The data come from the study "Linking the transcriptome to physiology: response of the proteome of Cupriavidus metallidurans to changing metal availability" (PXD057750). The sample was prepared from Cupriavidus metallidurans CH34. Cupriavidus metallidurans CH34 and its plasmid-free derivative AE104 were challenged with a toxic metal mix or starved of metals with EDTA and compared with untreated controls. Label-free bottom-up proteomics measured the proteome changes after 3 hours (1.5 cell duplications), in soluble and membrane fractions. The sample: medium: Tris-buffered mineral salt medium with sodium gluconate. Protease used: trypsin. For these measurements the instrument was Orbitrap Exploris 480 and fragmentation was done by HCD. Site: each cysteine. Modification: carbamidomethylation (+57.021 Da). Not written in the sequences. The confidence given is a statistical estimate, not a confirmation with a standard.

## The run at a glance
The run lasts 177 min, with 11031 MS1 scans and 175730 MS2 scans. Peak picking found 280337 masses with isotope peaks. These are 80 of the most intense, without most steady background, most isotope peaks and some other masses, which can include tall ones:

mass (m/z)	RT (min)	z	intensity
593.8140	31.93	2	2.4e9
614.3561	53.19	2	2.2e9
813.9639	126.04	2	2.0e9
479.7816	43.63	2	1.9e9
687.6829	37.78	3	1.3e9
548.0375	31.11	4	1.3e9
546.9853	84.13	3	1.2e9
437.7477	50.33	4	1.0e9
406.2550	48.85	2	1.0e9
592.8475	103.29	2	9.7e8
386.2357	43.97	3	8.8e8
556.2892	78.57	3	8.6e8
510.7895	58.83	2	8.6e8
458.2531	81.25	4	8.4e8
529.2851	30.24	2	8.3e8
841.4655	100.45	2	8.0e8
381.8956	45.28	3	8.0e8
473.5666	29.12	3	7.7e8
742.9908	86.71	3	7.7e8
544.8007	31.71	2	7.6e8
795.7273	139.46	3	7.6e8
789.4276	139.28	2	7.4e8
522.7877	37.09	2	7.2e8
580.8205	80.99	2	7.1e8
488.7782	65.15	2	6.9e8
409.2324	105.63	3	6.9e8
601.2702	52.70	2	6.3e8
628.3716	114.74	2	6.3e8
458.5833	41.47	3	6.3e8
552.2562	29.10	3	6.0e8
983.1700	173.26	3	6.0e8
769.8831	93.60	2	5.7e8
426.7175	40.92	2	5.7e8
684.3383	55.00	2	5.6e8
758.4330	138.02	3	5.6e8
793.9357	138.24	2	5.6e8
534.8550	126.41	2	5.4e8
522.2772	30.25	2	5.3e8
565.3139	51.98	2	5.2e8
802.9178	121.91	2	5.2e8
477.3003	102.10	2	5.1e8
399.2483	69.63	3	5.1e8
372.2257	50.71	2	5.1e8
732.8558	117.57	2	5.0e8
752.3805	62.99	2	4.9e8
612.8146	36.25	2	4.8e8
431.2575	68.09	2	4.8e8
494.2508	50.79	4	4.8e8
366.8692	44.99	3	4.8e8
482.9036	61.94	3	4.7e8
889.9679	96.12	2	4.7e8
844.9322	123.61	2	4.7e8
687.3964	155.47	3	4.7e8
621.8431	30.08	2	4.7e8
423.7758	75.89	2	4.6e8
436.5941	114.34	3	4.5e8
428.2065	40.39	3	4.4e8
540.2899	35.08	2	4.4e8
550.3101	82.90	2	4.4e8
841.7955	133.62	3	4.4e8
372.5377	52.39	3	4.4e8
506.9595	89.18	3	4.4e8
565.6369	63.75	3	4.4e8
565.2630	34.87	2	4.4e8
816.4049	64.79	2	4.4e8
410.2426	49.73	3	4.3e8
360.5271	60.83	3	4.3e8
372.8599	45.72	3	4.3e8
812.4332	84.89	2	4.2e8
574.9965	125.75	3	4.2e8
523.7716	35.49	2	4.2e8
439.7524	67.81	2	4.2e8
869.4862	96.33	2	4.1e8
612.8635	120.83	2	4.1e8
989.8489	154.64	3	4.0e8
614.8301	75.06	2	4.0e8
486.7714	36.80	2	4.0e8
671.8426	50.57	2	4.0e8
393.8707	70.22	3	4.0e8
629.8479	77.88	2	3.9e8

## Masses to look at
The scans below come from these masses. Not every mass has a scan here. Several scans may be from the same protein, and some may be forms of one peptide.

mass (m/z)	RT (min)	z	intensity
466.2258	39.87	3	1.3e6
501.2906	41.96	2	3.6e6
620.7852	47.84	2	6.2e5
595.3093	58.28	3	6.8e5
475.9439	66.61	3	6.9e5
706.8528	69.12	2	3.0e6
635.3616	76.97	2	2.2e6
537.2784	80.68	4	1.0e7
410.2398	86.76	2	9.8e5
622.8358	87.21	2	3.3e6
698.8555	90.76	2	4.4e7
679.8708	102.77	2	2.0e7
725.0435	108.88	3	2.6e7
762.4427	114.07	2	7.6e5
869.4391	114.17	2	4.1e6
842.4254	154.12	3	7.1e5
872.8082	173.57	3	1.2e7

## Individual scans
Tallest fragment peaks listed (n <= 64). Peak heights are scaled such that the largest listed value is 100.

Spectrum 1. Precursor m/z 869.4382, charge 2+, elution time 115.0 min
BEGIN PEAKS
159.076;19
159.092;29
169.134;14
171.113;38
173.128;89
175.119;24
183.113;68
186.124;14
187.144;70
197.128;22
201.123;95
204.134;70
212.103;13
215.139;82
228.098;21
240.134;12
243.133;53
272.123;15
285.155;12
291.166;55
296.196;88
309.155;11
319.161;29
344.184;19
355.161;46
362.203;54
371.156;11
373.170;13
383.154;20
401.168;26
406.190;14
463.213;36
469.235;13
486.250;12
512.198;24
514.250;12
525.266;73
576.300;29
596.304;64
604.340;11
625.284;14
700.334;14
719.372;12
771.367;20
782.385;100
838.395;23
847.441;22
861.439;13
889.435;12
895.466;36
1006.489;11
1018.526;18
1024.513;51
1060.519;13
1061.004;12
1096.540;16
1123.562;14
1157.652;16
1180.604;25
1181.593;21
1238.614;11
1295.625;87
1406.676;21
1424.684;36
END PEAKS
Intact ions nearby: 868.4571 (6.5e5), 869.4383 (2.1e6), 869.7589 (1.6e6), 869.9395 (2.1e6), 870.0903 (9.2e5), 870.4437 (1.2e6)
First choice: VTLEN[Deamidated]GVEIWAYASGK (almost certain)
Protein: Translation initiation factor IF-1 1 (infA1, Q1LLC3)
Annotation:
BEGIN PEAKS
159.076;19 "internal AS"
159.092;29 "W immonium"
169.134;14 "unassigned"
171.113;38 "unassigned"
173.128;89 "a2"
175.119;24 "unassigned"
183.113;68 "b2-H2O"
186.124;14 "y2-H2O"
187.144;70 "internal TL-CO"
197.128;22 "internal TL-H2O"
201.123;95 "b2"
204.134;70 "y2"
212.103;13 "unassigned"
215.139;82 "internal TL"
228.098;21 "unassigned"
240.134;12 "unassigned"
243.133;53 "internal LE"
272.123;15 "internal N[Deamidated]GV"
285.155;12 "unassigned"
291.166;55 "y3"
296.196;88 "b3-H2O"
309.155;11 "unassigned"
319.161;29 "unassigned"
344.184;19 "internal TLE"
355.161;46 "unassigned"
362.203;54 "y4"
371.156;11 "unassigned"
373.170;13 "unassigned"
383.154;20 "unassigned"
401.168;26 "internal EN[Deamidated]GV"
406.190;14 "unassigned"
463.213;36 "unassigned"
469.235;13 "unassigned"
486.250;12 "unassigned"
512.198;24 "unassigned"
514.250;12 "unassigned"
525.266;73 "y5"
576.300;29 "unassigned"
596.304;64 "y6"
604.340;11 "unassigned"
625.284;14 "unassigned"
700.334;14 "unassigned"
719.372;12 "unassigned"
771.367;20 "unassigned"
782.385;100 "y7"
838.395;23 "unassigned"
847.441;22 "unassigned"
861.439;13 "unassigned"
889.435;12 "unassigned"
895.466;36 "y8"
1006.489;11 "unassigned"
1018.526;18 "unassigned"
1024.513;51 "y9"
1060.519;13 "unassigned"
1061.004;12 "unassigned"
1096.540;16 "unassigned"
1123.562;14 "unassigned"
1157.652;16 "unassigned"
1180.604;25 "y11"
1181.593;21 "unassigned"
1238.614;11 "unassigned"
1295.625;87 "y12"
1406.676;21 "unassigned"
1424.684;36 "unassigned"
END PEAKS

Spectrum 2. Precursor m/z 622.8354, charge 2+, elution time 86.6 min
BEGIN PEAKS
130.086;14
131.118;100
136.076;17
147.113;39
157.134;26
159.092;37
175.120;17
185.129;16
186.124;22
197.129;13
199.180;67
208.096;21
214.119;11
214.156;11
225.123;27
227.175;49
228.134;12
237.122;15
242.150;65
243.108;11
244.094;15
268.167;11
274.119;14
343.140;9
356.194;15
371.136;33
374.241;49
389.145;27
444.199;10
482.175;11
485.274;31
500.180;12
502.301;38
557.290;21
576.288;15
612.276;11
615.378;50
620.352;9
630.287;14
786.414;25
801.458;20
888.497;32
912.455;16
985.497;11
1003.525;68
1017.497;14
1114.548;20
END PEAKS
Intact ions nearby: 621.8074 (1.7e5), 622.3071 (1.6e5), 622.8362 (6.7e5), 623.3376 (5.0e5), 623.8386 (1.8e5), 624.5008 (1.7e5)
First choice: LQDSWLQNLK (almost certain)
Protein: Transcriptional regulator, IclR family (Rmet_1205, Q1LP35)
Annotation:
BEGIN PEAKS
130.086;14 "y1-NH3"
131.118;100 "unassigned"
136.076;17 "unassigned"
147.113;39 "y1"
157.134;26 "unassigned"
159.092;37 "W immonium"
175.120;17 "unassigned"
185.129;16 "unassigned"
186.124;22 "unassigned"
197.129;13 "unassigned"
199.180;67 "unassigned"
208.096;21 "unassigned"
214.119;11 "unassigned"
214.156;11 "a2"
225.123;27 "b2-NH3"
227.175;49 "unassigned"
228.134;12 "internal NL"
237.122;15 "unassigned"
242.150;65 "b2"
243.108;11 "internal QN"
244.094;15 "internal QD"
268.167;11 "unassigned"
274.119;14 "internal SW"
343.140;9 "unassigned"
356.194;15 "internal LQN"
371.136;33 "internal DSW-H2O"
374.241;49 "y3"
389.145;27 "internal DSW"
444.199;10 "unassigned"
482.175;11 "unassigned"
485.274;31 "y4-NH3"
500.180;12 "unassigned"
502.301;38 "y4"
557.290;21 "y9-H2O++"
576.288;15 "unassigned"
612.276;11 "b5-H2O"
615.378;50 "y5"
620.352;9 "unassigned"
630.287;14 "b5"
786.414;25 "unassigned"
801.458;20 "y6"
888.497;32 "y7"
912.455;16 "unassigned"
985.497;11 "y8-H2O"
1003.525;68 "y8"
1017.497;14 "unassigned"
1114.548;20 "y9-NH3"
END PEAKS

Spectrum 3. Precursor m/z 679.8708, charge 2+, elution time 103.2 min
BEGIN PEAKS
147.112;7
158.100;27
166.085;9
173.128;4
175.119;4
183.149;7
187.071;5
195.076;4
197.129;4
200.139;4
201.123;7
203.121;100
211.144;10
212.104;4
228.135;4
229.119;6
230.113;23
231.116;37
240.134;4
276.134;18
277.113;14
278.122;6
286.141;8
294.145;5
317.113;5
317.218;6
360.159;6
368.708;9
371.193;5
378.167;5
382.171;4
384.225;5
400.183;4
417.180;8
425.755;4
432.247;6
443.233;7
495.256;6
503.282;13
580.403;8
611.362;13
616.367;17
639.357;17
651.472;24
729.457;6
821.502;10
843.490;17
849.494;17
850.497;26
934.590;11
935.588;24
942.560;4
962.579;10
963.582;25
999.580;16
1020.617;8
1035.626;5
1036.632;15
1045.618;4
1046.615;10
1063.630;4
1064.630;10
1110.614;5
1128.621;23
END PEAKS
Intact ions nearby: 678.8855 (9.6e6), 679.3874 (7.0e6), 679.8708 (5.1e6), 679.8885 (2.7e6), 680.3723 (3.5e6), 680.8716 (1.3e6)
First choice: unassigned

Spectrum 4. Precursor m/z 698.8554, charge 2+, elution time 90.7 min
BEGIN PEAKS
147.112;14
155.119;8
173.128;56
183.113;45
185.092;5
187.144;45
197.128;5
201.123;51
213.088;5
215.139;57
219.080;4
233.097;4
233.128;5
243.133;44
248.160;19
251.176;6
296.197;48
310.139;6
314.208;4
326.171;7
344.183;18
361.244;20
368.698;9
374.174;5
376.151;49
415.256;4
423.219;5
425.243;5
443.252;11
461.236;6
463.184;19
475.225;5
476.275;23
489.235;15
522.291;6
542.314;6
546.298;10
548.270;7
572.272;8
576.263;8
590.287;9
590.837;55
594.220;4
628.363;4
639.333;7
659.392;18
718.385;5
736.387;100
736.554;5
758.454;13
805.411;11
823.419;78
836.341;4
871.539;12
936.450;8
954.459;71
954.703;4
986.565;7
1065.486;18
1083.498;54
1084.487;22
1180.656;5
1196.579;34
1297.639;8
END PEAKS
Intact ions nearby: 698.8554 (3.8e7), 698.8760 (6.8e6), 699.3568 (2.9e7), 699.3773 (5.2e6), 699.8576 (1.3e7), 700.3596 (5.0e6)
First choice: VTLEMSPYDLTK (almost certain)
Protein: Translation initiation factor IF-1 1 (infA1, Q1LLC3) (or a close relative)
Annotation:
BEGIN PEAKS
147.112;14 "y1"
155.119;8 "unassigned"
173.128;56 "a2"
183.113;45 "b2-H2O"
185.092;5 "internal SP"
187.144;45 "internal TL-CO"
197.128;5 "internal TL-H2O"
201.123;51 "b2"
213.088;5 "unassigned"
215.139;57 "internal TL"
219.080;4 "internal MS"
233.097;4 "unassigned"
233.128;5 "unassigned"
243.133;44 "internal LE"
248.160;19 "y2"
251.176;6 "unassigned"
296.197;48 "b3-H2O"
310.139;6 "unassigned"
314.208;4 "b3"
326.171;7 "internal TLE-H2O"
344.183;18 "internal TLE"
361.244;20 "y3"
368.698;9 "y6++"
374.174;5 "internal LEM"
376.151;49 "internal PYD"
415.256;4 "a4"
423.219;5 "unassigned"
425.243;5 "b4-H2O"
443.252;11 "b4"
461.236;6 "unassigned"
463.184;19 "internal SPYD"
475.225;5 "internal TLEM"
476.275;23 "y4"
489.235;15 "internal PYDL"
522.291;6 "unassigned"
542.314;6 "unassigned"
546.298;10 "unassigned"
548.270;7 "unassigned"
572.272;8 "unassigned"
576.263;8 "unassigned"
590.287;9 "y10-NH3++"
590.837;55 "unassigned"
594.220;4 "unassigned"
628.363;4 "unassigned"
639.333;7 "y5"
659.392;18 "unassigned"
718.385;5 "y6-H2O"
736.387;100 "y6"
736.554;5 "unassigned"
758.454;13 "unassigned"
805.411;11 "y7-H2O"
823.419;78 "y7"
836.341;4 "unassigned"
871.539;12 "unassigned"
936.450;8 "y8-H2O"
954.459;71 "y8"
954.703;4 "unassigned"
986.565;7 "unassigned"
1065.486;18 "y9-H2O"
1083.498;54 "y9"
1084.487;22 "unassigned"
1180.656;5 "unassigned"
1196.579;34 "y10"
1297.639;8 "y11"
END PEAKS
Probable second peptide in the scan: DTPPDLVLSGINR/2 at m/z 698.88, with y5 546.298, y7 758.454, y8 871.539, y9 986.565

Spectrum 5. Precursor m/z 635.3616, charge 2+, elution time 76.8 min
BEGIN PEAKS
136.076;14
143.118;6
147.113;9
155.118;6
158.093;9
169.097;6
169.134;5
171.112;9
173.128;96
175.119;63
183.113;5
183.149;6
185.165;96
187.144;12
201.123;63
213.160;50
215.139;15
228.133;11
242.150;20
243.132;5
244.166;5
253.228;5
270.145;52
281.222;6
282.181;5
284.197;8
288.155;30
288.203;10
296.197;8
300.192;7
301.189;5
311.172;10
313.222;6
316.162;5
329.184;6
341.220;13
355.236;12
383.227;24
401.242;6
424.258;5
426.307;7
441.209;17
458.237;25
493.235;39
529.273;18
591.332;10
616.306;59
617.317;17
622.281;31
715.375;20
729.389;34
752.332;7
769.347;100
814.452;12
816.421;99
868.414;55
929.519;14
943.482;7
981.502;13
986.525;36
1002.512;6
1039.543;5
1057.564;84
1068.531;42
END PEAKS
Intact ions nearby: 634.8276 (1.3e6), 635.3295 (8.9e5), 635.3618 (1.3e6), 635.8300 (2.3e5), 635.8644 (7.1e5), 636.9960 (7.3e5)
First choice: LVAGLSLSAPADR (almost certain)
Protein: Transcriptional regulator, IclR family (Rmet_1205, Q1LP35)
Annotation:
BEGIN PEAKS
136.076;14 "unassigned"
143.118;6 "internal VA-CO"
147.113;9 "unassigned"
155.118;6 "unassigned"
158.093;9 "y1-NH3"
169.097;6 "internal AP"
169.134;5 "unassigned"
171.112;9 "internal VA"
173.128;96 "unassigned"
175.119;63 "y1"
183.113;5 "unassigned"
183.149;6 "unassigned"
185.165;96 "a2"
187.144;12 "unassigned"
201.123;63 "unassigned"
213.160;50 "b2"
215.139;15 "unassigned"
228.133;11 "internal VAG"
242.150;20 "internal AGL"
243.132;5 "unassigned"
244.166;5 "unassigned"
253.228;5 "unassigned"
270.145;52 "unassigned"
281.222;6 "unassigned"
282.181;5 "unassigned"
284.197;8 "b3"
288.155;30 "unassigned"
288.203;10 "unassigned"
296.197;8 "unassigned"
300.192;7 "unassigned"
301.189;5 "unassigned"
311.172;10 "unassigned"
313.222;6 "a4"
316.162;5 "unassigned"
329.184;6 "internal AGLS"
341.220;13 "b4"
355.236;12 "unassigned"
383.227;24 "unassigned"
401.242;6 "unassigned"
424.258;5 "unassigned"
426.307;7 "unassigned"
441.209;17 "y4-NH3"
458.237;25 "y4"
493.235;39 "unassigned"
529.273;18 "y5"
591.332;10 "unassigned"
616.306;59 "y6"
617.317;17 "unassigned"
622.281;31 "unassigned"
715.375;20 "unassigned"
729.389;34 "y7"
752.332;7 "unassigned"
769.347;100 "unassigned"
814.452;12 "unassigned"
816.421;99 "y8"
868.414;55 "unassigned"
929.519;14 "unassigned"
943.482;7 "unassigned"
981.502;13 "unassigned"
986.525;36 "y10"
1002.512;6 "unassigned"
1039.543;5 "unassigned"
1057.564;84 "y11"
1068.531;42 "unassigned"
END PEAKS
Probable second peptide in the scan: SLSLVFEGSSSR/2 at m/z 634.83, with b2 201.123, b3 288.155, b4 401.242, y5 493.235, y6 622.281, y7 769.347, y8 868.414, y9 981.502, y10 1068.531

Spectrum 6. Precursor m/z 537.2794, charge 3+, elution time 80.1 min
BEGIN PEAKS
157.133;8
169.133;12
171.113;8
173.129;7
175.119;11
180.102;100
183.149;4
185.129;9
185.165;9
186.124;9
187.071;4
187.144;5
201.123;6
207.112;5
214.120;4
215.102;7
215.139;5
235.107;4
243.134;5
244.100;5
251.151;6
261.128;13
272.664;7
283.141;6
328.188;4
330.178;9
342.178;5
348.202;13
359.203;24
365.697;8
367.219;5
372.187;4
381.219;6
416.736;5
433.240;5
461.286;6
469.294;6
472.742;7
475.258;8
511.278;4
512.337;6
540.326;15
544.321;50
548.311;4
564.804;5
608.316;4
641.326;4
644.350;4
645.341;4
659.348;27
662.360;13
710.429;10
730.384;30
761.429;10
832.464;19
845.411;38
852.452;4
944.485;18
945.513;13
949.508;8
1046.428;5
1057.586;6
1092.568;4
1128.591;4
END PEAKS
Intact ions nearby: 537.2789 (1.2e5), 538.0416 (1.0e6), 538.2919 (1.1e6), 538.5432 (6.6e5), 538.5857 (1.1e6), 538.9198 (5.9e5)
Relative to scan 4, the neutral mass is about 213.12 Da heavier. Shared peaks include scan 4's b2. Moved by the same mass, divided by the ion's charge: that scan's y2 to 461.286 (y4 here), y5 to 852.452 (y7 here), y6 to 949.508 (y8 here), y6++ to 475.258 (y8++ here).
First choice: VTLEMSPYDLTKGR (highly likely)
Protein: Translation initiation factor IF-1 1 (infA1, Q1LLC3) (or a close relative)
Annotation:
BEGIN PEAKS
157.133;8 "unassigned"
169.133;12 "unassigned"
171.113;8 "unassigned"
173.129;7 "a2"
175.119;11 "y1"
180.102;100 "unassigned"
183.149;4 "unassigned"
185.129;9 "unassigned"
185.165;9 "unassigned"
186.124;9 "unassigned"
187.071;4 "unassigned"
187.144;5 "unassigned"
201.123;6 "b2"
207.112;5 "unassigned"
214.120;4 "unassigned"
215.102;7 "unassigned"
215.139;5 "unassigned"
235.107;4 "unassigned"
243.134;5 "unassigned"
244.100;5 "unassigned"
251.151;6 "unassigned"
261.128;13 "unassigned"
272.664;7 "unassigned"
283.141;6 "unassigned"
328.188;4 "unassigned"
330.178;9 "unassigned"
342.178;5 "unassigned"
348.202;13 "unassigned"
359.203;24 "unassigned"
365.697;8 "unassigned"
367.219;5 "unassigned"
372.187;4 "unassigned"
381.219;6 "unassigned"
416.736;5 "unassigned"
433.240;5 "unassigned"
461.286;6 "y4"
469.294;6 "unassigned"
472.742;7 "unassigned"
475.258;8 "y8++"
511.278;4 "unassigned"
512.337;6 "unassigned"
540.326;15 "unassigned"
544.321;50 "unassigned"
548.311;4 "unassigned"
564.804;5 "unassigned"
608.316;4 "unassigned"
641.326;4 "unassigned"
644.350;4 "unassigned"
645.341;4 "unassigned"
659.348;27 "unassigned"
662.360;13 "unassigned"
710.429;10 "unassigned"
730.384;30 "unassigned"
761.429;10 "unassigned"
832.464;19 "unassigned"
845.411;38 "unassigned"
852.452;4 "y7"
944.485;18 "unassigned"
945.513;13 "unassigned"
949.508;8 "y8"
1046.428;5 "unassigned"
1057.586;6 "unassigned"
1092.568;4 "unassigned"
1128.591;4 "unassigned"
END PEAKS

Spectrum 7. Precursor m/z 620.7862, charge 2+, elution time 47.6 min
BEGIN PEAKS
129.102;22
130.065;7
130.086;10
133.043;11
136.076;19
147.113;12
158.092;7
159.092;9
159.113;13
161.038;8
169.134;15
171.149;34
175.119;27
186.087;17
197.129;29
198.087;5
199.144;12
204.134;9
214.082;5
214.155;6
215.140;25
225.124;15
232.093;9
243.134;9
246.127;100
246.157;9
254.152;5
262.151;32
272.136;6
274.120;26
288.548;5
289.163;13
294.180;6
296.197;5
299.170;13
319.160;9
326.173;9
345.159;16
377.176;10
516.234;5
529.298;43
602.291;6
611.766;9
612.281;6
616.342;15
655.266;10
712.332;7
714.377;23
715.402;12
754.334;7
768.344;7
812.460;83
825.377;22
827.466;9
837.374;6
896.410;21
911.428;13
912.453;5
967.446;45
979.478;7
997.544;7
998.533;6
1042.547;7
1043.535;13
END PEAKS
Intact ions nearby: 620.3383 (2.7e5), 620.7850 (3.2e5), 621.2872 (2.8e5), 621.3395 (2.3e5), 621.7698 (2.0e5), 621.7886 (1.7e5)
First choice: CIAAGIYDDSR (almost certain)
Protein: Transcriptional regulator, IclR family (Rmet_1205, Q1LP35)
Annotation:
BEGIN PEAKS
129.102;22 "unassigned"
130.065;7 "unassigned"
130.086;10 "unassigned"
133.043;11 "a1"
136.076;19 "Y immonium"
147.113;12 "unassigned"
158.092;7 "y1-NH3"
159.092;9 "unassigned"
159.113;13 "unassigned"
161.038;8 "unassigned"
169.134;15 "unassigned"
171.149;34 "unassigned"
175.119;27 "y1"
186.087;17 "unassigned"
197.129;29 "unassigned"
198.087;5 "unassigned"
199.144;12 "unassigned"
204.134;9 "unassigned"
214.082;5 "unassigned"
214.155;6 "unassigned"
215.140;25 "unassigned"
225.124;15 "unassigned"
232.093;9 "unassigned"
243.134;9 "unassigned"
246.127;100 "a2"
246.157;9 "unassigned"
254.152;5 "unassigned"
262.151;32 "y2"
272.136;6 "unassigned"
274.120;26 "b2"
288.548;5 "unassigned"
289.163;13 "unassigned"
294.180;6 "unassigned"
296.197;5 "unassigned"
299.170;13 "unassigned"
319.160;9 "unassigned"
326.173;9 "unassigned"
345.159;16 "b3"
377.176;10 "y3"
516.234;5 "unassigned"
529.298;43 "unassigned"
602.291;6 "unassigned"
611.766;9 "unassigned"
612.281;6 "unassigned"
616.342;15 "unassigned"
655.266;10 "y5"
712.332;7 "unassigned"
714.377;23 "unassigned"
715.402;12 "unassigned"
754.334;7 "unassigned"
768.344;7 "y6"
812.460;83 "unassigned"
825.377;22 "y7"
827.466;9 "unassigned"
837.374;6 "unassigned"
896.410;21 "y8"
911.428;13 "unassigned"
912.453;5 "unassigned"
967.446;45 "y9"
979.478;7 "unassigned"
997.544;7 "unassigned"
998.533;6 "unassigned"
1042.547;7 "unassigned"
1043.535;13 "unassigned"
END PEAKS

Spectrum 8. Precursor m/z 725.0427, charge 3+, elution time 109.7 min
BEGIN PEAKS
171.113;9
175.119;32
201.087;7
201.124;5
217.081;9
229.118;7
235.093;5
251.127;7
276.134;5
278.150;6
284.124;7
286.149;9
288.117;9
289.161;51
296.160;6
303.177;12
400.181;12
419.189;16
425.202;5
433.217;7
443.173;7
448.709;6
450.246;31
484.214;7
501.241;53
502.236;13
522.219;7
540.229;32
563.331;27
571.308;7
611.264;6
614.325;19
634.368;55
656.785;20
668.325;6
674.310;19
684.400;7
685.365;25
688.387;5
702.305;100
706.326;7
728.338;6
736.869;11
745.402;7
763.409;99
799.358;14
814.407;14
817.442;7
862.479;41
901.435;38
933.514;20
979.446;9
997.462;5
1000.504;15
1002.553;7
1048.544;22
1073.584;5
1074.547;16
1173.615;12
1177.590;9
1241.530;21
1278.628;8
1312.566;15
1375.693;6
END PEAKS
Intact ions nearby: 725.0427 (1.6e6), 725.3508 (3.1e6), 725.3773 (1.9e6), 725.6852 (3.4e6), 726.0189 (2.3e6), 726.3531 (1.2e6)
First choice: AKEELIEFGGVVSEALPDNR (almost certain)
Protein: Translation initiation factor IF-1 1 (infA1, Q1LLC3)
Annotation:
BEGIN PEAKS
171.113;9 "unassigned"
175.119;32 "y1"
201.087;7 "unassigned"
201.124;5 "unassigned"
217.081;9 "unassigned"
229.118;7 "unassigned"
235.093;5 "unassigned"
251.127;7 "y4++"
276.134;5 "unassigned"
278.150;6 "unassigned"
284.124;7 "unassigned"
286.149;9 "unassigned"
288.117;9 "internal SEA"
289.161;51 "y2"
296.160;6 "unassigned"
303.177;12 "unassigned"
400.181;12 "unassigned"
419.189;16 "unassigned"
425.202;5 "unassigned"
433.217;7 "unassigned"
443.173;7 "unassigned"
448.709;6 "unassigned"
450.246;31 "unassigned"
484.214;7 "y4-NH3"
501.241;53 "y4"
502.236;13 "unassigned"
522.219;7 "unassigned"
540.229;32 "unassigned"
563.331;27 "unassigned"
571.308;7 "b5"
611.264;6 "unassigned"
614.325;19 "y5"
634.368;55 "unassigned"
656.785;20 "unassigned"
668.325;6 "unassigned"
674.310;19 "unassigned"
684.400;7 "unassigned"
685.365;25 "y6"
688.387;5 "unassigned"
702.305;100 "unassigned"
706.326;7 "unassigned"
728.338;6 "unassigned"
736.869;11 "unassigned"
745.402;7 "unassigned"
763.409;99 "unassigned"
799.358;14 "unassigned"
814.407;14 "y7"
817.442;7 "unassigned"
862.479;41 "unassigned"
901.435;38 "y8"
933.514;20 "unassigned"
979.446;9 "unassigned"
997.462;5 "unassigned"
1000.504;15 "y9"
1002.553;7 "unassigned"
1048.544;22 "unassigned"
1073.584;5 "unassigned"
1074.547;16 "b10"
1173.615;12 "b11"
1177.590;9 "unassigned"
1241.530;21 "unassigned"
1278.628;8 "unassigned"
1312.566;15 "unassigned"
1375.693;6 "unassigned"
END PEAKS
Probable second peptide in the scan: MMRPGEPPTEDAVEALFQR/3 at m/z 725.35, with y2 303.177, b3 419.189, y3 450.246, y4 563.331, y5 634.368, b6 702.305, y6 763.409, b7 799.358, y7 862.479, y8 933.514, b9 997.462, y9 1048.544, y10 1177.590, b11 1241.530, y11 1278.628, b12 1312.566, y12 1375.693

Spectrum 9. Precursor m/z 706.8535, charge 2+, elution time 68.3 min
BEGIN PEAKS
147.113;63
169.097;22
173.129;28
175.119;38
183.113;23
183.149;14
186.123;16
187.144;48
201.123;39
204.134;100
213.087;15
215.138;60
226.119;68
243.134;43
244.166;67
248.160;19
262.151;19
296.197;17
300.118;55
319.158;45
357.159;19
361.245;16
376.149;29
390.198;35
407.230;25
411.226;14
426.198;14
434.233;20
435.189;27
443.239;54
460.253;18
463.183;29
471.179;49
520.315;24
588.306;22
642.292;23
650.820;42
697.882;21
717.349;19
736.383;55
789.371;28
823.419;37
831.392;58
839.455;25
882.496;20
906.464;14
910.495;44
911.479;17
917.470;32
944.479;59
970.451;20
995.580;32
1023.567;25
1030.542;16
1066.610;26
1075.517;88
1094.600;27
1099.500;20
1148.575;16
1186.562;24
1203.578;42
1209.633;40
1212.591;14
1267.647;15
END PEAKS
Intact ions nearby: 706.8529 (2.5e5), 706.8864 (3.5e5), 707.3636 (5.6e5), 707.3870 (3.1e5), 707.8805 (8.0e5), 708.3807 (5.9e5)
Relative to scan 4, this peptide measures about 16.00 Da heavier. The peaks in common include scan 4's b2, y1, y2, y3, y6 and y7. Shifted by that mass: that scan's y8 to 970.451, y9 to 1099.500, y10 to 1212.591.
First choice: VTLEM[Oxidation]SPYDLTK (almost certain)
Protein: Translation initiation factor IF-1 1 (infA1, Q1LLC3) (or a close relative)
Annotation:
BEGIN PEAKS
147.113;63 "y1"
169.097;22 "unassigned"
173.129;28 "a2"
175.119;38 "unassigned"
183.113;23 "b2-H2O"
183.149;14 "unassigned"
186.123;16 "unassigned"
187.144;48 "unassigned"
201.123;39 "b2"
204.134;100 "unassigned"
213.087;15 "unassigned"
215.138;60 "unassigned"
226.119;68 "unassigned"
243.134;43 "unassigned"
244.166;67 "unassigned"
248.160;19 "y2"
262.151;19 "unassigned"
296.197;17 "b3-H2O"
300.118;55 "unassigned"
319.158;45 "unassigned"
357.159;19 "unassigned"
361.245;16 "y3"
376.149;29 "unassigned"
390.198;35 "unassigned"
407.230;25 "unassigned"
411.226;14 "unassigned"
426.198;14 "unassigned"
434.233;20 "unassigned"
435.189;27 "unassigned"
443.239;54 "unassigned"
460.253;18 "unassigned"
463.183;29 "unassigned"
471.179;49 "unassigned"
520.315;24 "unassigned"
588.306;22 "unassigned"
642.292;23 "unassigned"
650.820;42 "unassigned"
697.882;21 "unassigned"
717.349;19 "unassigned"
736.383;55 "y6"
789.371;28 "unassigned"
823.419;37 "y7"
831.392;58 "unassigned"
839.455;25 "unassigned"
882.496;20 "unassigned"
906.464;14 "unassigned"
910.495;44 "unassigned"
911.479;17 "unassigned"
917.470;32 "unassigned"
944.479;59 "unassigned"
970.451;20 "y8"
995.580;32 "unassigned"
1023.567;25 "unassigned"
1030.542;16 "unassigned"
1066.610;26 "unassigned"
1075.517;88 "unassigned"
1094.600;27 "unassigned"
1099.500;20 "y9"
1148.575;16 "y10-CH4SO"
1186.562;24 "unassigned"
1203.578;42 "unassigned"
1209.633;40 "unassigned"
1212.591;14 "y10"
1267.647;15 "unassigned"
END PEAKS
Probable second peptide in the scan: IPQMLNEQGLDR/2 at m/z 707.36, with y1 175.119, y4 460.253, y5 588.306, y6 717.349, y7 831.392, y8 944.479, y9 1075.517, y10 1203.578

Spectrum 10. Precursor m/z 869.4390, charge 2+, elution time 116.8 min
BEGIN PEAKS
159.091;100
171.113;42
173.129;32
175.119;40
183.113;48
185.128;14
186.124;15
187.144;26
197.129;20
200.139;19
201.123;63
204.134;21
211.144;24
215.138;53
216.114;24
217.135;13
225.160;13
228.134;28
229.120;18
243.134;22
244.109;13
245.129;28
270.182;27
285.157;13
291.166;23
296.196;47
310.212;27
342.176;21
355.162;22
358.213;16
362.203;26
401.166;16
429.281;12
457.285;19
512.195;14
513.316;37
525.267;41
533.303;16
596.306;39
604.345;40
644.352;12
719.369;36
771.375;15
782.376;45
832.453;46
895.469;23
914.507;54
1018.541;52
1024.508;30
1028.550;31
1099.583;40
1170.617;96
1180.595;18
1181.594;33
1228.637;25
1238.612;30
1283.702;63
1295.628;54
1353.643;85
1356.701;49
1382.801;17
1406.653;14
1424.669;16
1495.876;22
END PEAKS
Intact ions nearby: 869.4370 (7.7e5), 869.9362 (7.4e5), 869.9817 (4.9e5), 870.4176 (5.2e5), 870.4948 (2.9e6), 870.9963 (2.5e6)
Same precursor as scan 1, but 2 min later. Shared peaks include that scan's y4, y5, y6, y7, y8, y9, y11 and y12.
First choice: VTLEN[Deamidated]GVEIWAYASGK (highly likely)
Protein: Translation initiation factor IF-1 1 (infA1, Q1LLC3)
Annotation:
BEGIN PEAKS
159.091;100 "W immonium"
171.113;42 "unassigned"
173.129;32 "a2"
175.119;40 "unassigned"
183.113;48 "b2-H2O"
185.128;14 "unassigned"
186.124;15 "y2-H2O"
187.144;26 "unassigned"
197.129;20 "unassigned"
200.139;19 "unassigned"
201.123;63 "b2"
204.134;21 "y2"
211.144;24 "unassigned"
215.138;53 "unassigned"
216.114;24 "unassigned"
217.135;13 "unassigned"
225.160;13 "unassigned"
228.134;28 "unassigned"
229.120;18 "unassigned"
243.134;22 "unassigned"
244.109;13 "unassigned"
245.129;28 "unassigned"
270.182;27 "unassigned"
285.157;13 "unassigned"
291.166;23 "y3"
296.196;47 "b3-H2O"
310.212;27 "unassigned"
342.176;21 "unassigned"
355.162;22 "unassigned"
358.213;16 "unassigned"
362.203;26 "y4"
401.166;16 "internal EN[Deamidated]GV"
429.281;12 "unassigned"
457.285;19 "unassigned"
512.195;14 "unassigned"
513.316;37 "unassigned"
525.267;41 "y5"
533.303;16 "unassigned"
596.306;39 "y6"
604.345;40 "unassigned"
644.352;12 "unassigned"
719.369;36 "unassigned"
771.375;15 "unassigned"
782.376;45 "y7"
832.453;46 "unassigned"
895.469;23 "y8"
914.507;54 "unassigned"
1018.541;52 "unassigned"
1024.508;30 "y9"
1028.550;31 "unassigned"
1099.583;40 "unassigned"
1170.617;96 "unassigned"
1180.595;18 "y11"
1181.594;33 "unassigned"
1228.637;25 "unassigned"
1238.612;30 "unassigned"
1283.702;63 "unassigned"
1295.628;54 "y12"
1353.643;85 "unassigned"
1356.701;49 "unassigned"
1382.801;17 "unassigned"
1406.653;14 "y13-H2O"
1424.669;16 "y13"
1495.876;22 "unassigned"
END PEAKS

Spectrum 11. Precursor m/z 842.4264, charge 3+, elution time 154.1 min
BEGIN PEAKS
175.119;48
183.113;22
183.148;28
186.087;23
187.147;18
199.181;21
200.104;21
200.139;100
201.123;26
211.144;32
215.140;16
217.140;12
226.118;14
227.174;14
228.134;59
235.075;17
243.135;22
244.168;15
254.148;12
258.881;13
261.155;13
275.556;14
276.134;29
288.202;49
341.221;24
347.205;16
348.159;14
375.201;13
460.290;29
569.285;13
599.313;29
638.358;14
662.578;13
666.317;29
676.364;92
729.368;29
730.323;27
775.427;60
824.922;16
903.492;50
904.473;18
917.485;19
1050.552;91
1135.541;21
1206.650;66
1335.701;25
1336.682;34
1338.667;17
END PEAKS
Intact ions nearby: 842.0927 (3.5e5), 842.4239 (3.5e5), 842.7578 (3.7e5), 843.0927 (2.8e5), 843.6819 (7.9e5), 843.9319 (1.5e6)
First choice: no confident match

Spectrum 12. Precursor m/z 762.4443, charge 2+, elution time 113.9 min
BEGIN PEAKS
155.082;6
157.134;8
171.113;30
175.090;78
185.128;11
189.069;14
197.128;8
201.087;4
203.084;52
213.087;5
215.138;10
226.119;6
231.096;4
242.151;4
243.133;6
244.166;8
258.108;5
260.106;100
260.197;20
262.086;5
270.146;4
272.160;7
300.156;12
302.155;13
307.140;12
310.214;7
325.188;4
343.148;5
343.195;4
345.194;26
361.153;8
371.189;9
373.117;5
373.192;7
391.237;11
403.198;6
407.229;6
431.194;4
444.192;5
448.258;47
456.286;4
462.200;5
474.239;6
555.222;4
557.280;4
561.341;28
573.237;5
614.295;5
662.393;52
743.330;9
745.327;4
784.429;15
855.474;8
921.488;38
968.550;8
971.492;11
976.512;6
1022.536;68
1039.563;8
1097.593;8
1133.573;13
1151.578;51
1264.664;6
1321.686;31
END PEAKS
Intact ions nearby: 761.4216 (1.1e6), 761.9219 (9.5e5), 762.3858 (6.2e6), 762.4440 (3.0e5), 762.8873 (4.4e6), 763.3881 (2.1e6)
First choice: LTLVEIAPGVDLQR (about even)
Protein: Acetate CoA-transferase YdiF (Rmet_2585, Q1LK64), if the peptide is right
Annotation:
BEGIN PEAKS
155.082;6 "unassigned"
157.134;8 "unassigned"
171.113;30 "unassigned"
175.090;78 "unassigned"
185.128;11 "unassigned"
189.069;14 "unassigned"
197.128;8 "b2-H2O"
201.087;4 "unassigned"
203.084;52 "unassigned"
213.087;5 "unassigned"
215.138;10 "b2"
226.119;6 "unassigned"
231.096;4 "unassigned"
242.151;4 "unassigned"
243.133;6 "unassigned"
244.166;8 "unassigned"
258.108;5 "unassigned"
260.106;100 "unassigned"
260.197;20 "unassigned"
262.086;5 "unassigned"
270.146;4 "unassigned"
272.160;7 "unassigned"
300.156;12 "unassigned"
302.155;13 "unassigned"
307.140;12 "unassigned"
310.214;7 "b3-H2O"
325.188;4 "unassigned"
343.148;5 "unassigned"
343.195;4 "unassigned"
345.194;26 "unassigned"
361.153;8 "unassigned"
371.189;9 "unassigned"
373.117;5 "unassigned"
373.192;7 "unassigned"
391.237;11 "unassigned"
403.198;6 "unassigned"
407.229;6 "unassigned"
431.194;4 "unassigned"
444.192;5 "unassigned"
448.258;47 "unassigned"
456.286;4 "unassigned"
462.200;5 "unassigned"
474.239;6 "unassigned"
555.222;4 "unassigned"
557.280;4 "unassigned"
561.341;28 "unassigned"
573.237;5 "unassigned"
614.295;5 "unassigned"
662.393;52 "unassigned"
743.330;9 "unassigned"
745.327;4 "unassigned"
784.429;15 "y7"
855.474;8 "y8"
921.488;38 "unassigned"
968.550;8 "y9"
971.492;11 "unassigned"
976.512;6 "unassigned"
1022.536;68 "unassigned"
1039.563;8 "unassigned"
1097.593;8 "y10"
1133.573;13 "unassigned"
1151.578;51 "unassigned"
1264.664;6 "unassigned"
1321.686;31 "unassigned"
END PEAKS

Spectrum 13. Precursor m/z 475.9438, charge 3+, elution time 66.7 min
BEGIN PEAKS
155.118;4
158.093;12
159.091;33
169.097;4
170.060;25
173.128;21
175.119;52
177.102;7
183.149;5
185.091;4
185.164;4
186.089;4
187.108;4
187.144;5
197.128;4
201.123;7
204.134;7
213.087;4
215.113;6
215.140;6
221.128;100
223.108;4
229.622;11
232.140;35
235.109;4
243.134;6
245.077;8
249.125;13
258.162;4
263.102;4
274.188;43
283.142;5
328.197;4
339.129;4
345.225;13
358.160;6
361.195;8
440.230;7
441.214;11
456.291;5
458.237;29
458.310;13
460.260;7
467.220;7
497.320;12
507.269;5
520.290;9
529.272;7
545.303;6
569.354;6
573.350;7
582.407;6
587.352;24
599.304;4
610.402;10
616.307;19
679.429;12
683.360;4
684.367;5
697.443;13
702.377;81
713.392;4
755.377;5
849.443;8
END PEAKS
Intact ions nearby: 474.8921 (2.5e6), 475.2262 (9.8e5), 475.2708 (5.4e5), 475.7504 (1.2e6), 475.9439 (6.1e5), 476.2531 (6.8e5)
Relative to scan 5, the neutral mass is about 156.10 Da heavier. Shared peaks include scan 5's y1, y4, y5 and y6. Shifted by that mass: that scan's b4 to 497.320 (b5 here).
First choice: RLVAGLSLSAPADR (almost certain)
Protein: Transcriptional regulator, IclR family (Rmet_1205, Q1LP35)
Annotation:
BEGIN PEAKS
155.118;4 "unassigned"
158.093;12 "y1-NH3"
159.091;33 "unassigned"
169.097;4 "unassigned"
170.060;25 "unassigned"
173.128;21 "unassigned"
175.119;52 "y1"
177.102;7 "unassigned"
183.149;5 "unassigned"
185.091;4 "unassigned"
185.164;4 "unassigned"
186.089;4 "unassigned"
187.108;4 "unassigned"
187.144;5 "unassigned"
197.128;4 "unassigned"
201.123;7 "unassigned"
204.134;7 "unassigned"
213.087;4 "unassigned"
215.113;6 "unassigned"
215.140;6 "unassigned"
221.128;100 "unassigned"
223.108;4 "unassigned"
229.622;11 "y4++"
232.140;35 "unassigned"
235.109;4 "unassigned"
243.134;6 "unassigned"
245.077;8 "unassigned"
249.125;13 "unassigned"
258.162;4 "unassigned"
263.102;4 "unassigned"
274.188;43 "unassigned"
283.142;5 "unassigned"
328.197;4 "unassigned"
339.129;4 "unassigned"
345.225;13 "unassigned"
358.160;6 "unassigned"
361.195;8 "unassigned"
440.230;7 "y4-H2O"
441.214;11 "y4-NH3"
456.291;5 "unassigned"
458.237;29 "y4"
458.310;13 "unassigned"
460.260;7 "unassigned"
467.220;7 "unassigned"
497.320;12 "b5"
507.269;5 "unassigned"
520.290;9 "unassigned"
529.272;7 "y5"
545.303;6 "unassigned"
569.354;6 "unassigned"
573.350;7 "unassigned"
582.407;6 "a6"
587.352;24 "unassigned"
599.304;4 "unassigned"
610.402;10 "b6"
616.307;19 "y6"
679.429;12 "b7-H2O"
683.360;4 "unassigned"
684.367;5 "unassigned"
697.443;13 "b7"
702.377;81 "unassigned"
713.392;4 "unassigned"
755.377;5 "unassigned"
849.443;8 "unassigned"
END PEAKS
Probable second peptide in the scan: TFDELIGR/2 at m/z 475.75, with y2 232.140, b2 249.125, y3 345.225, y4 458.310, y5 587.352, y6 702.377, y7 849.443

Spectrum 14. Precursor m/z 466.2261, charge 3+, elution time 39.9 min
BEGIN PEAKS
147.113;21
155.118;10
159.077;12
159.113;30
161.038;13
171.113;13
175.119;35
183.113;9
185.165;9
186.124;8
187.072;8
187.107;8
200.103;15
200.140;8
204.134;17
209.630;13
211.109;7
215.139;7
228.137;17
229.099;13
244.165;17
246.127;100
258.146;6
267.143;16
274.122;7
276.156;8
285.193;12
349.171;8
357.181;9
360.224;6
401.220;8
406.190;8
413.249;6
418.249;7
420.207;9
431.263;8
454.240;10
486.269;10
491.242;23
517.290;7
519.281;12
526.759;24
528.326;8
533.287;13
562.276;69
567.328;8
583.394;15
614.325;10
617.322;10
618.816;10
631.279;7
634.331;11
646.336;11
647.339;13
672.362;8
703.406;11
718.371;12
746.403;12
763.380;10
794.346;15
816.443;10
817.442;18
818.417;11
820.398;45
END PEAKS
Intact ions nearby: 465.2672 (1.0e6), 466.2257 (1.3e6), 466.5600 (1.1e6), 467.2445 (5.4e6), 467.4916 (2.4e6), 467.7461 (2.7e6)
Relative to scan 7, this peptide measures about 156.10 Da heavier. The peaks in common include scan 7's b2 and y1. Moved by the same mass: scan 7's y2 to 418.249 (y3 here), y3 to 533.287 (y4 here).
First choice: CIAAGIYDDSRR (almost certain)
Protein: Transcriptional regulator, IclR family (Rmet_1205, Q1LP35)
Annotation:
BEGIN PEAKS
147.113;21 "unassigned"
155.118;10 "unassigned"
159.077;12 "unassigned"
159.113;30 "unassigned"
161.038;13 "unassigned"
171.113;13 "unassigned"
175.119;35 "y1"
183.113;9 "unassigned"
185.165;9 "unassigned"
186.124;8 "unassigned"
187.072;8 "unassigned"
187.107;8 "unassigned"
200.103;15 "internal AAG"
200.140;8 "unassigned"
204.134;17 "unassigned"
209.630;13 "y3++"
211.109;7 "unassigned"
215.139;7 "unassigned"
228.137;17 "unassigned"
229.099;13 "unassigned"
244.165;17 "unassigned"
246.127;100 "a2"
258.146;6 "unassigned"
267.143;16 "y4++"
274.122;7 "b2"
276.156;8 "unassigned"
285.193;12 "unassigned"
349.171;8 "unassigned"
357.181;9 "unassigned"
360.224;6 "unassigned"
401.220;8 "y3-NH3"
406.190;8 "y6++"
413.249;6 "unassigned"
418.249;7 "y3"
420.207;9 "unassigned"
431.263;8 "unassigned"
454.240;10 "unassigned"
486.269;10 "unassigned"
491.242;23 "y8++"
517.290;7 "unassigned"
519.281;12 "unassigned"
526.759;24 "y9++"
528.326;8 "unassigned"
533.287;13 "y4"
562.276;69 "y10++"
567.328;8 "unassigned"
583.394;15 "unassigned"
614.325;10 "unassigned"
617.322;10 "unassigned"
618.816;10 "y11++"
631.279;7 "y5-NH3"
634.331;11 "unassigned"
646.336;11 "unassigned"
647.339;13 "unassigned"
672.362;8 "unassigned"
703.406;11 "unassigned"
718.371;12 "unassigned"
746.403;12 "unassigned"
763.380;10 "unassigned"
794.346;15 "y6-NH3"
816.443;10 "unassigned"
817.442;18 "unassigned"
818.417;11 "unassigned"
820.398;45 "unassigned"
END PEAKS

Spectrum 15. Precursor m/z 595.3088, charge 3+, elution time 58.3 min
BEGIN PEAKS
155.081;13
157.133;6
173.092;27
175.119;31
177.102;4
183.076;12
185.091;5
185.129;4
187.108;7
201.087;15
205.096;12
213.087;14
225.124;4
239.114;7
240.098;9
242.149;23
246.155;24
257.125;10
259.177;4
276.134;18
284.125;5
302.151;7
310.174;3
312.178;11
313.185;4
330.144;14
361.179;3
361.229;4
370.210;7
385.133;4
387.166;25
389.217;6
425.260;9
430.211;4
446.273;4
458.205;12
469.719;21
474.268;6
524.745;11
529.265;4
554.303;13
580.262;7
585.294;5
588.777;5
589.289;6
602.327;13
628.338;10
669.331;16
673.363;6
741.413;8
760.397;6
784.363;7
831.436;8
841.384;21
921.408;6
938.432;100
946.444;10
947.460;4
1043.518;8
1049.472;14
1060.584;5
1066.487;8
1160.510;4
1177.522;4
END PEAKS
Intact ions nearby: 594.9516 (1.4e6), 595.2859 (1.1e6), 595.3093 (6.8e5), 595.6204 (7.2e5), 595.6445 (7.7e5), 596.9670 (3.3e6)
First choice: AKEAEVLPDASAQLDAR (almost certain)
Protein: Acetate CoA-transferase YdiF (Rmet_2585, Q1LK64)
Annotation:
BEGIN PEAKS
155.081;13 "unassigned"
157.133;6 "unassigned"
173.092;27 "unassigned"
175.119;31 "y1"
177.102;4 "unassigned"
183.076;12 "unassigned"
185.091;5 "unassigned"
185.129;4 "unassigned"
187.108;7 "unassigned"
201.087;15 "unassigned"
205.096;12 "unassigned"
213.087;14 "unassigned"
225.124;4 "unassigned"
239.114;7 "unassigned"
240.098;9 "unassigned"
242.149;23 "unassigned"
246.155;24 "y2"
257.125;10 "unassigned"
259.177;4 "unassigned"
276.134;18 "unassigned"
284.125;5 "internal PDA"
302.151;7 "unassigned"
310.174;3 "unassigned"
312.178;11 "unassigned"
313.185;4 "internal AQL"
330.144;14 "unassigned"
361.179;3 "y3"
361.229;4 "unassigned"
370.210;7 "unassigned"
385.133;4 "unassigned"
387.166;25 "unassigned"
389.217;6 "unassigned"
425.260;9 "unassigned"
430.211;4 "unassigned"
446.273;4 "unassigned"
458.205;12 "unassigned"
469.719;21 "unassigned"
474.268;6 "y4"
524.745;11 "unassigned"
529.265;4 "b5"
554.303;13 "unassigned"
580.262;7 "unassigned"
585.294;5 "y5-NH3"
588.777;5 "unassigned"
589.289;6 "unassigned"
602.327;13 "y5"
628.338;10 "b6"
669.331;16 "unassigned"
673.363;6 "y6"
741.413;8 "b7"
760.397;6 "y7"
784.363;7 "unassigned"
831.436;8 "y8"
841.384;21 "unassigned"
921.408;6 "unassigned"
938.432;100 "unassigned"
946.444;10 "y9"
947.460;4 "unassigned"
1043.518;8 "y10"
1049.472;14 "unassigned"
1060.584;5 "unassigned"
1066.487;8 "unassigned"
1160.510;4 "unassigned"
1177.522;4 "unassigned"
END PEAKS
Probable second peptide in the scan: EAFGALQQPGDDEIHR/3 at m/z 594.95, with b2 201.087, y2 312.178, y3 425.260, y4 554.303, y5 669.331, y6 784.363, y7 841.384, y8 938.432, y9 1066.487

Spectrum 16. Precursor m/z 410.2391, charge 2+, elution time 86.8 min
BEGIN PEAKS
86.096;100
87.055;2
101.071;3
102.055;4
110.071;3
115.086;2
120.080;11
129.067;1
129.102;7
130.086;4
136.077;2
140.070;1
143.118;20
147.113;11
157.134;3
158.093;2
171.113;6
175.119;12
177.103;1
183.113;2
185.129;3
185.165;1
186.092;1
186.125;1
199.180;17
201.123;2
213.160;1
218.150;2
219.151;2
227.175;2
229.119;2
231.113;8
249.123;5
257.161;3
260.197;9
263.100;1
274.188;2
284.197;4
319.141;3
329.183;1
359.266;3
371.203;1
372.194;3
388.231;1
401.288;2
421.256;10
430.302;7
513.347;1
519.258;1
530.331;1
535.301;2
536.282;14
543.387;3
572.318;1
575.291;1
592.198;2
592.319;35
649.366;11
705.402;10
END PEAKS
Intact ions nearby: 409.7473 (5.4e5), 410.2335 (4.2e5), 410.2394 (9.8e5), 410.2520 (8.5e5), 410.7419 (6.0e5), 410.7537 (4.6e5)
First choice: GLIDFVR (highly likely)
Protein: Membrane spanning protein in TolA-TolQ-TolR complex (tolR, Q1LJX6)
Annotation:
BEGIN PEAKS
86.096;100 "L/I immonium"
87.055;2 "unassigned"
101.071;3 "unassigned"
102.055;4 "unassigned"
110.071;3 "unassigned"
115.086;2 "unassigned"
120.080;11 "F immonium"
129.067;1 "unassigned"
129.102;7 "unassigned"
130.086;4 "unassigned"
136.077;2 "unassigned"
140.070;1 "unassigned"
143.118;20 "a2"
147.113;11 "unassigned"
157.134;3 "unassigned"
158.093;2 "y1-NH3"
171.113;6 "b2"
175.119;12 "y1"
177.103;1 "unassigned"
183.113;2 "unassigned"
185.129;3 "unassigned"
185.165;1 "unassigned"
186.092;1 "unassigned"
186.125;1 "unassigned"
199.180;17 "internal LI-CO"
201.123;2 "internal ID-CO"
213.160;1 "unassigned"
218.150;2 "unassigned"
219.151;2 "unassigned"
227.175;2 "internal LI"
229.119;2 "internal ID"
231.113;8 "unassigned"
249.123;5 "unassigned"
257.161;3 "y2-NH3"
260.197;9 "unassigned"
263.100;1 "internal DF"
274.188;2 "y2"
284.197;4 "b3"
319.141;3 "unassigned"
329.183;1 "unassigned"
359.266;3 "unassigned"
371.203;1 "unassigned"
372.194;3 "unassigned"
388.231;1 "unassigned"
401.288;2 "unassigned"
421.256;10 "y3"
430.302;7 "unassigned"
513.347;1 "unassigned"
519.258;1 "y4-NH3"
530.331;1 "unassigned"
535.301;2 "unassigned"
536.282;14 "y4"
543.387;3 "unassigned"
572.318;1 "unassigned"
575.291;1 "unassigned"
592.198;2 "unassigned"
592.319;35 "unassigned"
649.366;11 "y5"
705.402;10 "unassigned"
END PEAKS

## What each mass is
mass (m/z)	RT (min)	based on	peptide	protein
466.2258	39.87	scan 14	CIAAGIYDDSRR	Transcriptional regulator, IclR family (Q1LP35)
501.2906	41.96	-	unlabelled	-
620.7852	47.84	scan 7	CIAAGIYDDSR	Transcriptional regulator, IclR family (Q1LP35)
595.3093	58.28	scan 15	AKEAEVLPDASAQLDAR	Acetate CoA-transferase YdiF (Q1LK64)
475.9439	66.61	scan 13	RLVAGLSLSAPADR	Transcriptional regulator, IclR family (Q1LP35)
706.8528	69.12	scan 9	VTLEM[Oxidation]SPYDLTK	infA1 (or a close relative)
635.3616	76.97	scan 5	LVAGLSLSAPADR	Transcriptional regulator, IclR family (Q1LP35)
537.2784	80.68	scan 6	VTLEMSPYDLTKGR	infA1 (or a close relative)
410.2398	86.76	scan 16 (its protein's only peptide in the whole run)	GLIDFVR	tolR (rests on one peptide)
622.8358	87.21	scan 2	LQDSWLQNLK	Transcriptional regulator, IclR family (Q1LP35)
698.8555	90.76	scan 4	VTLEMSPYDLTK	infA1 (or a close relative)
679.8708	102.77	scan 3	unlabelled	-
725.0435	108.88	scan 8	AKEELIEFGGVVSEALPDNR	infA1
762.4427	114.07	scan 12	LTLVEIAPGVDLQR (uncertain)	Acetate CoA-transferase YdiF (Q1LK64), if the peptide is right
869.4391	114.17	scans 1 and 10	VTLEN[Deamidated]GVEIWAYASGK	infA1
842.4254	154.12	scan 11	unlabelled	-
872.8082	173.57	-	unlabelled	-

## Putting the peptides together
- Scans 1, 4, 6, 8, 9 and 10: 4 peptides of Translation initiation factor IF-1 1 (infA1, Q1LLC3). These scans cover residues 2-21, 24-39 and 53-66 of its 73 residues. 2 of the peptides could also come from a close relative.
- Scans 2, 5, 7, 13 and 14: 5 peptides of Transcriptional regulator, IclR family (Rmet_1205, Q1LP35). These scans cover residues 209-243 of its 261 residues.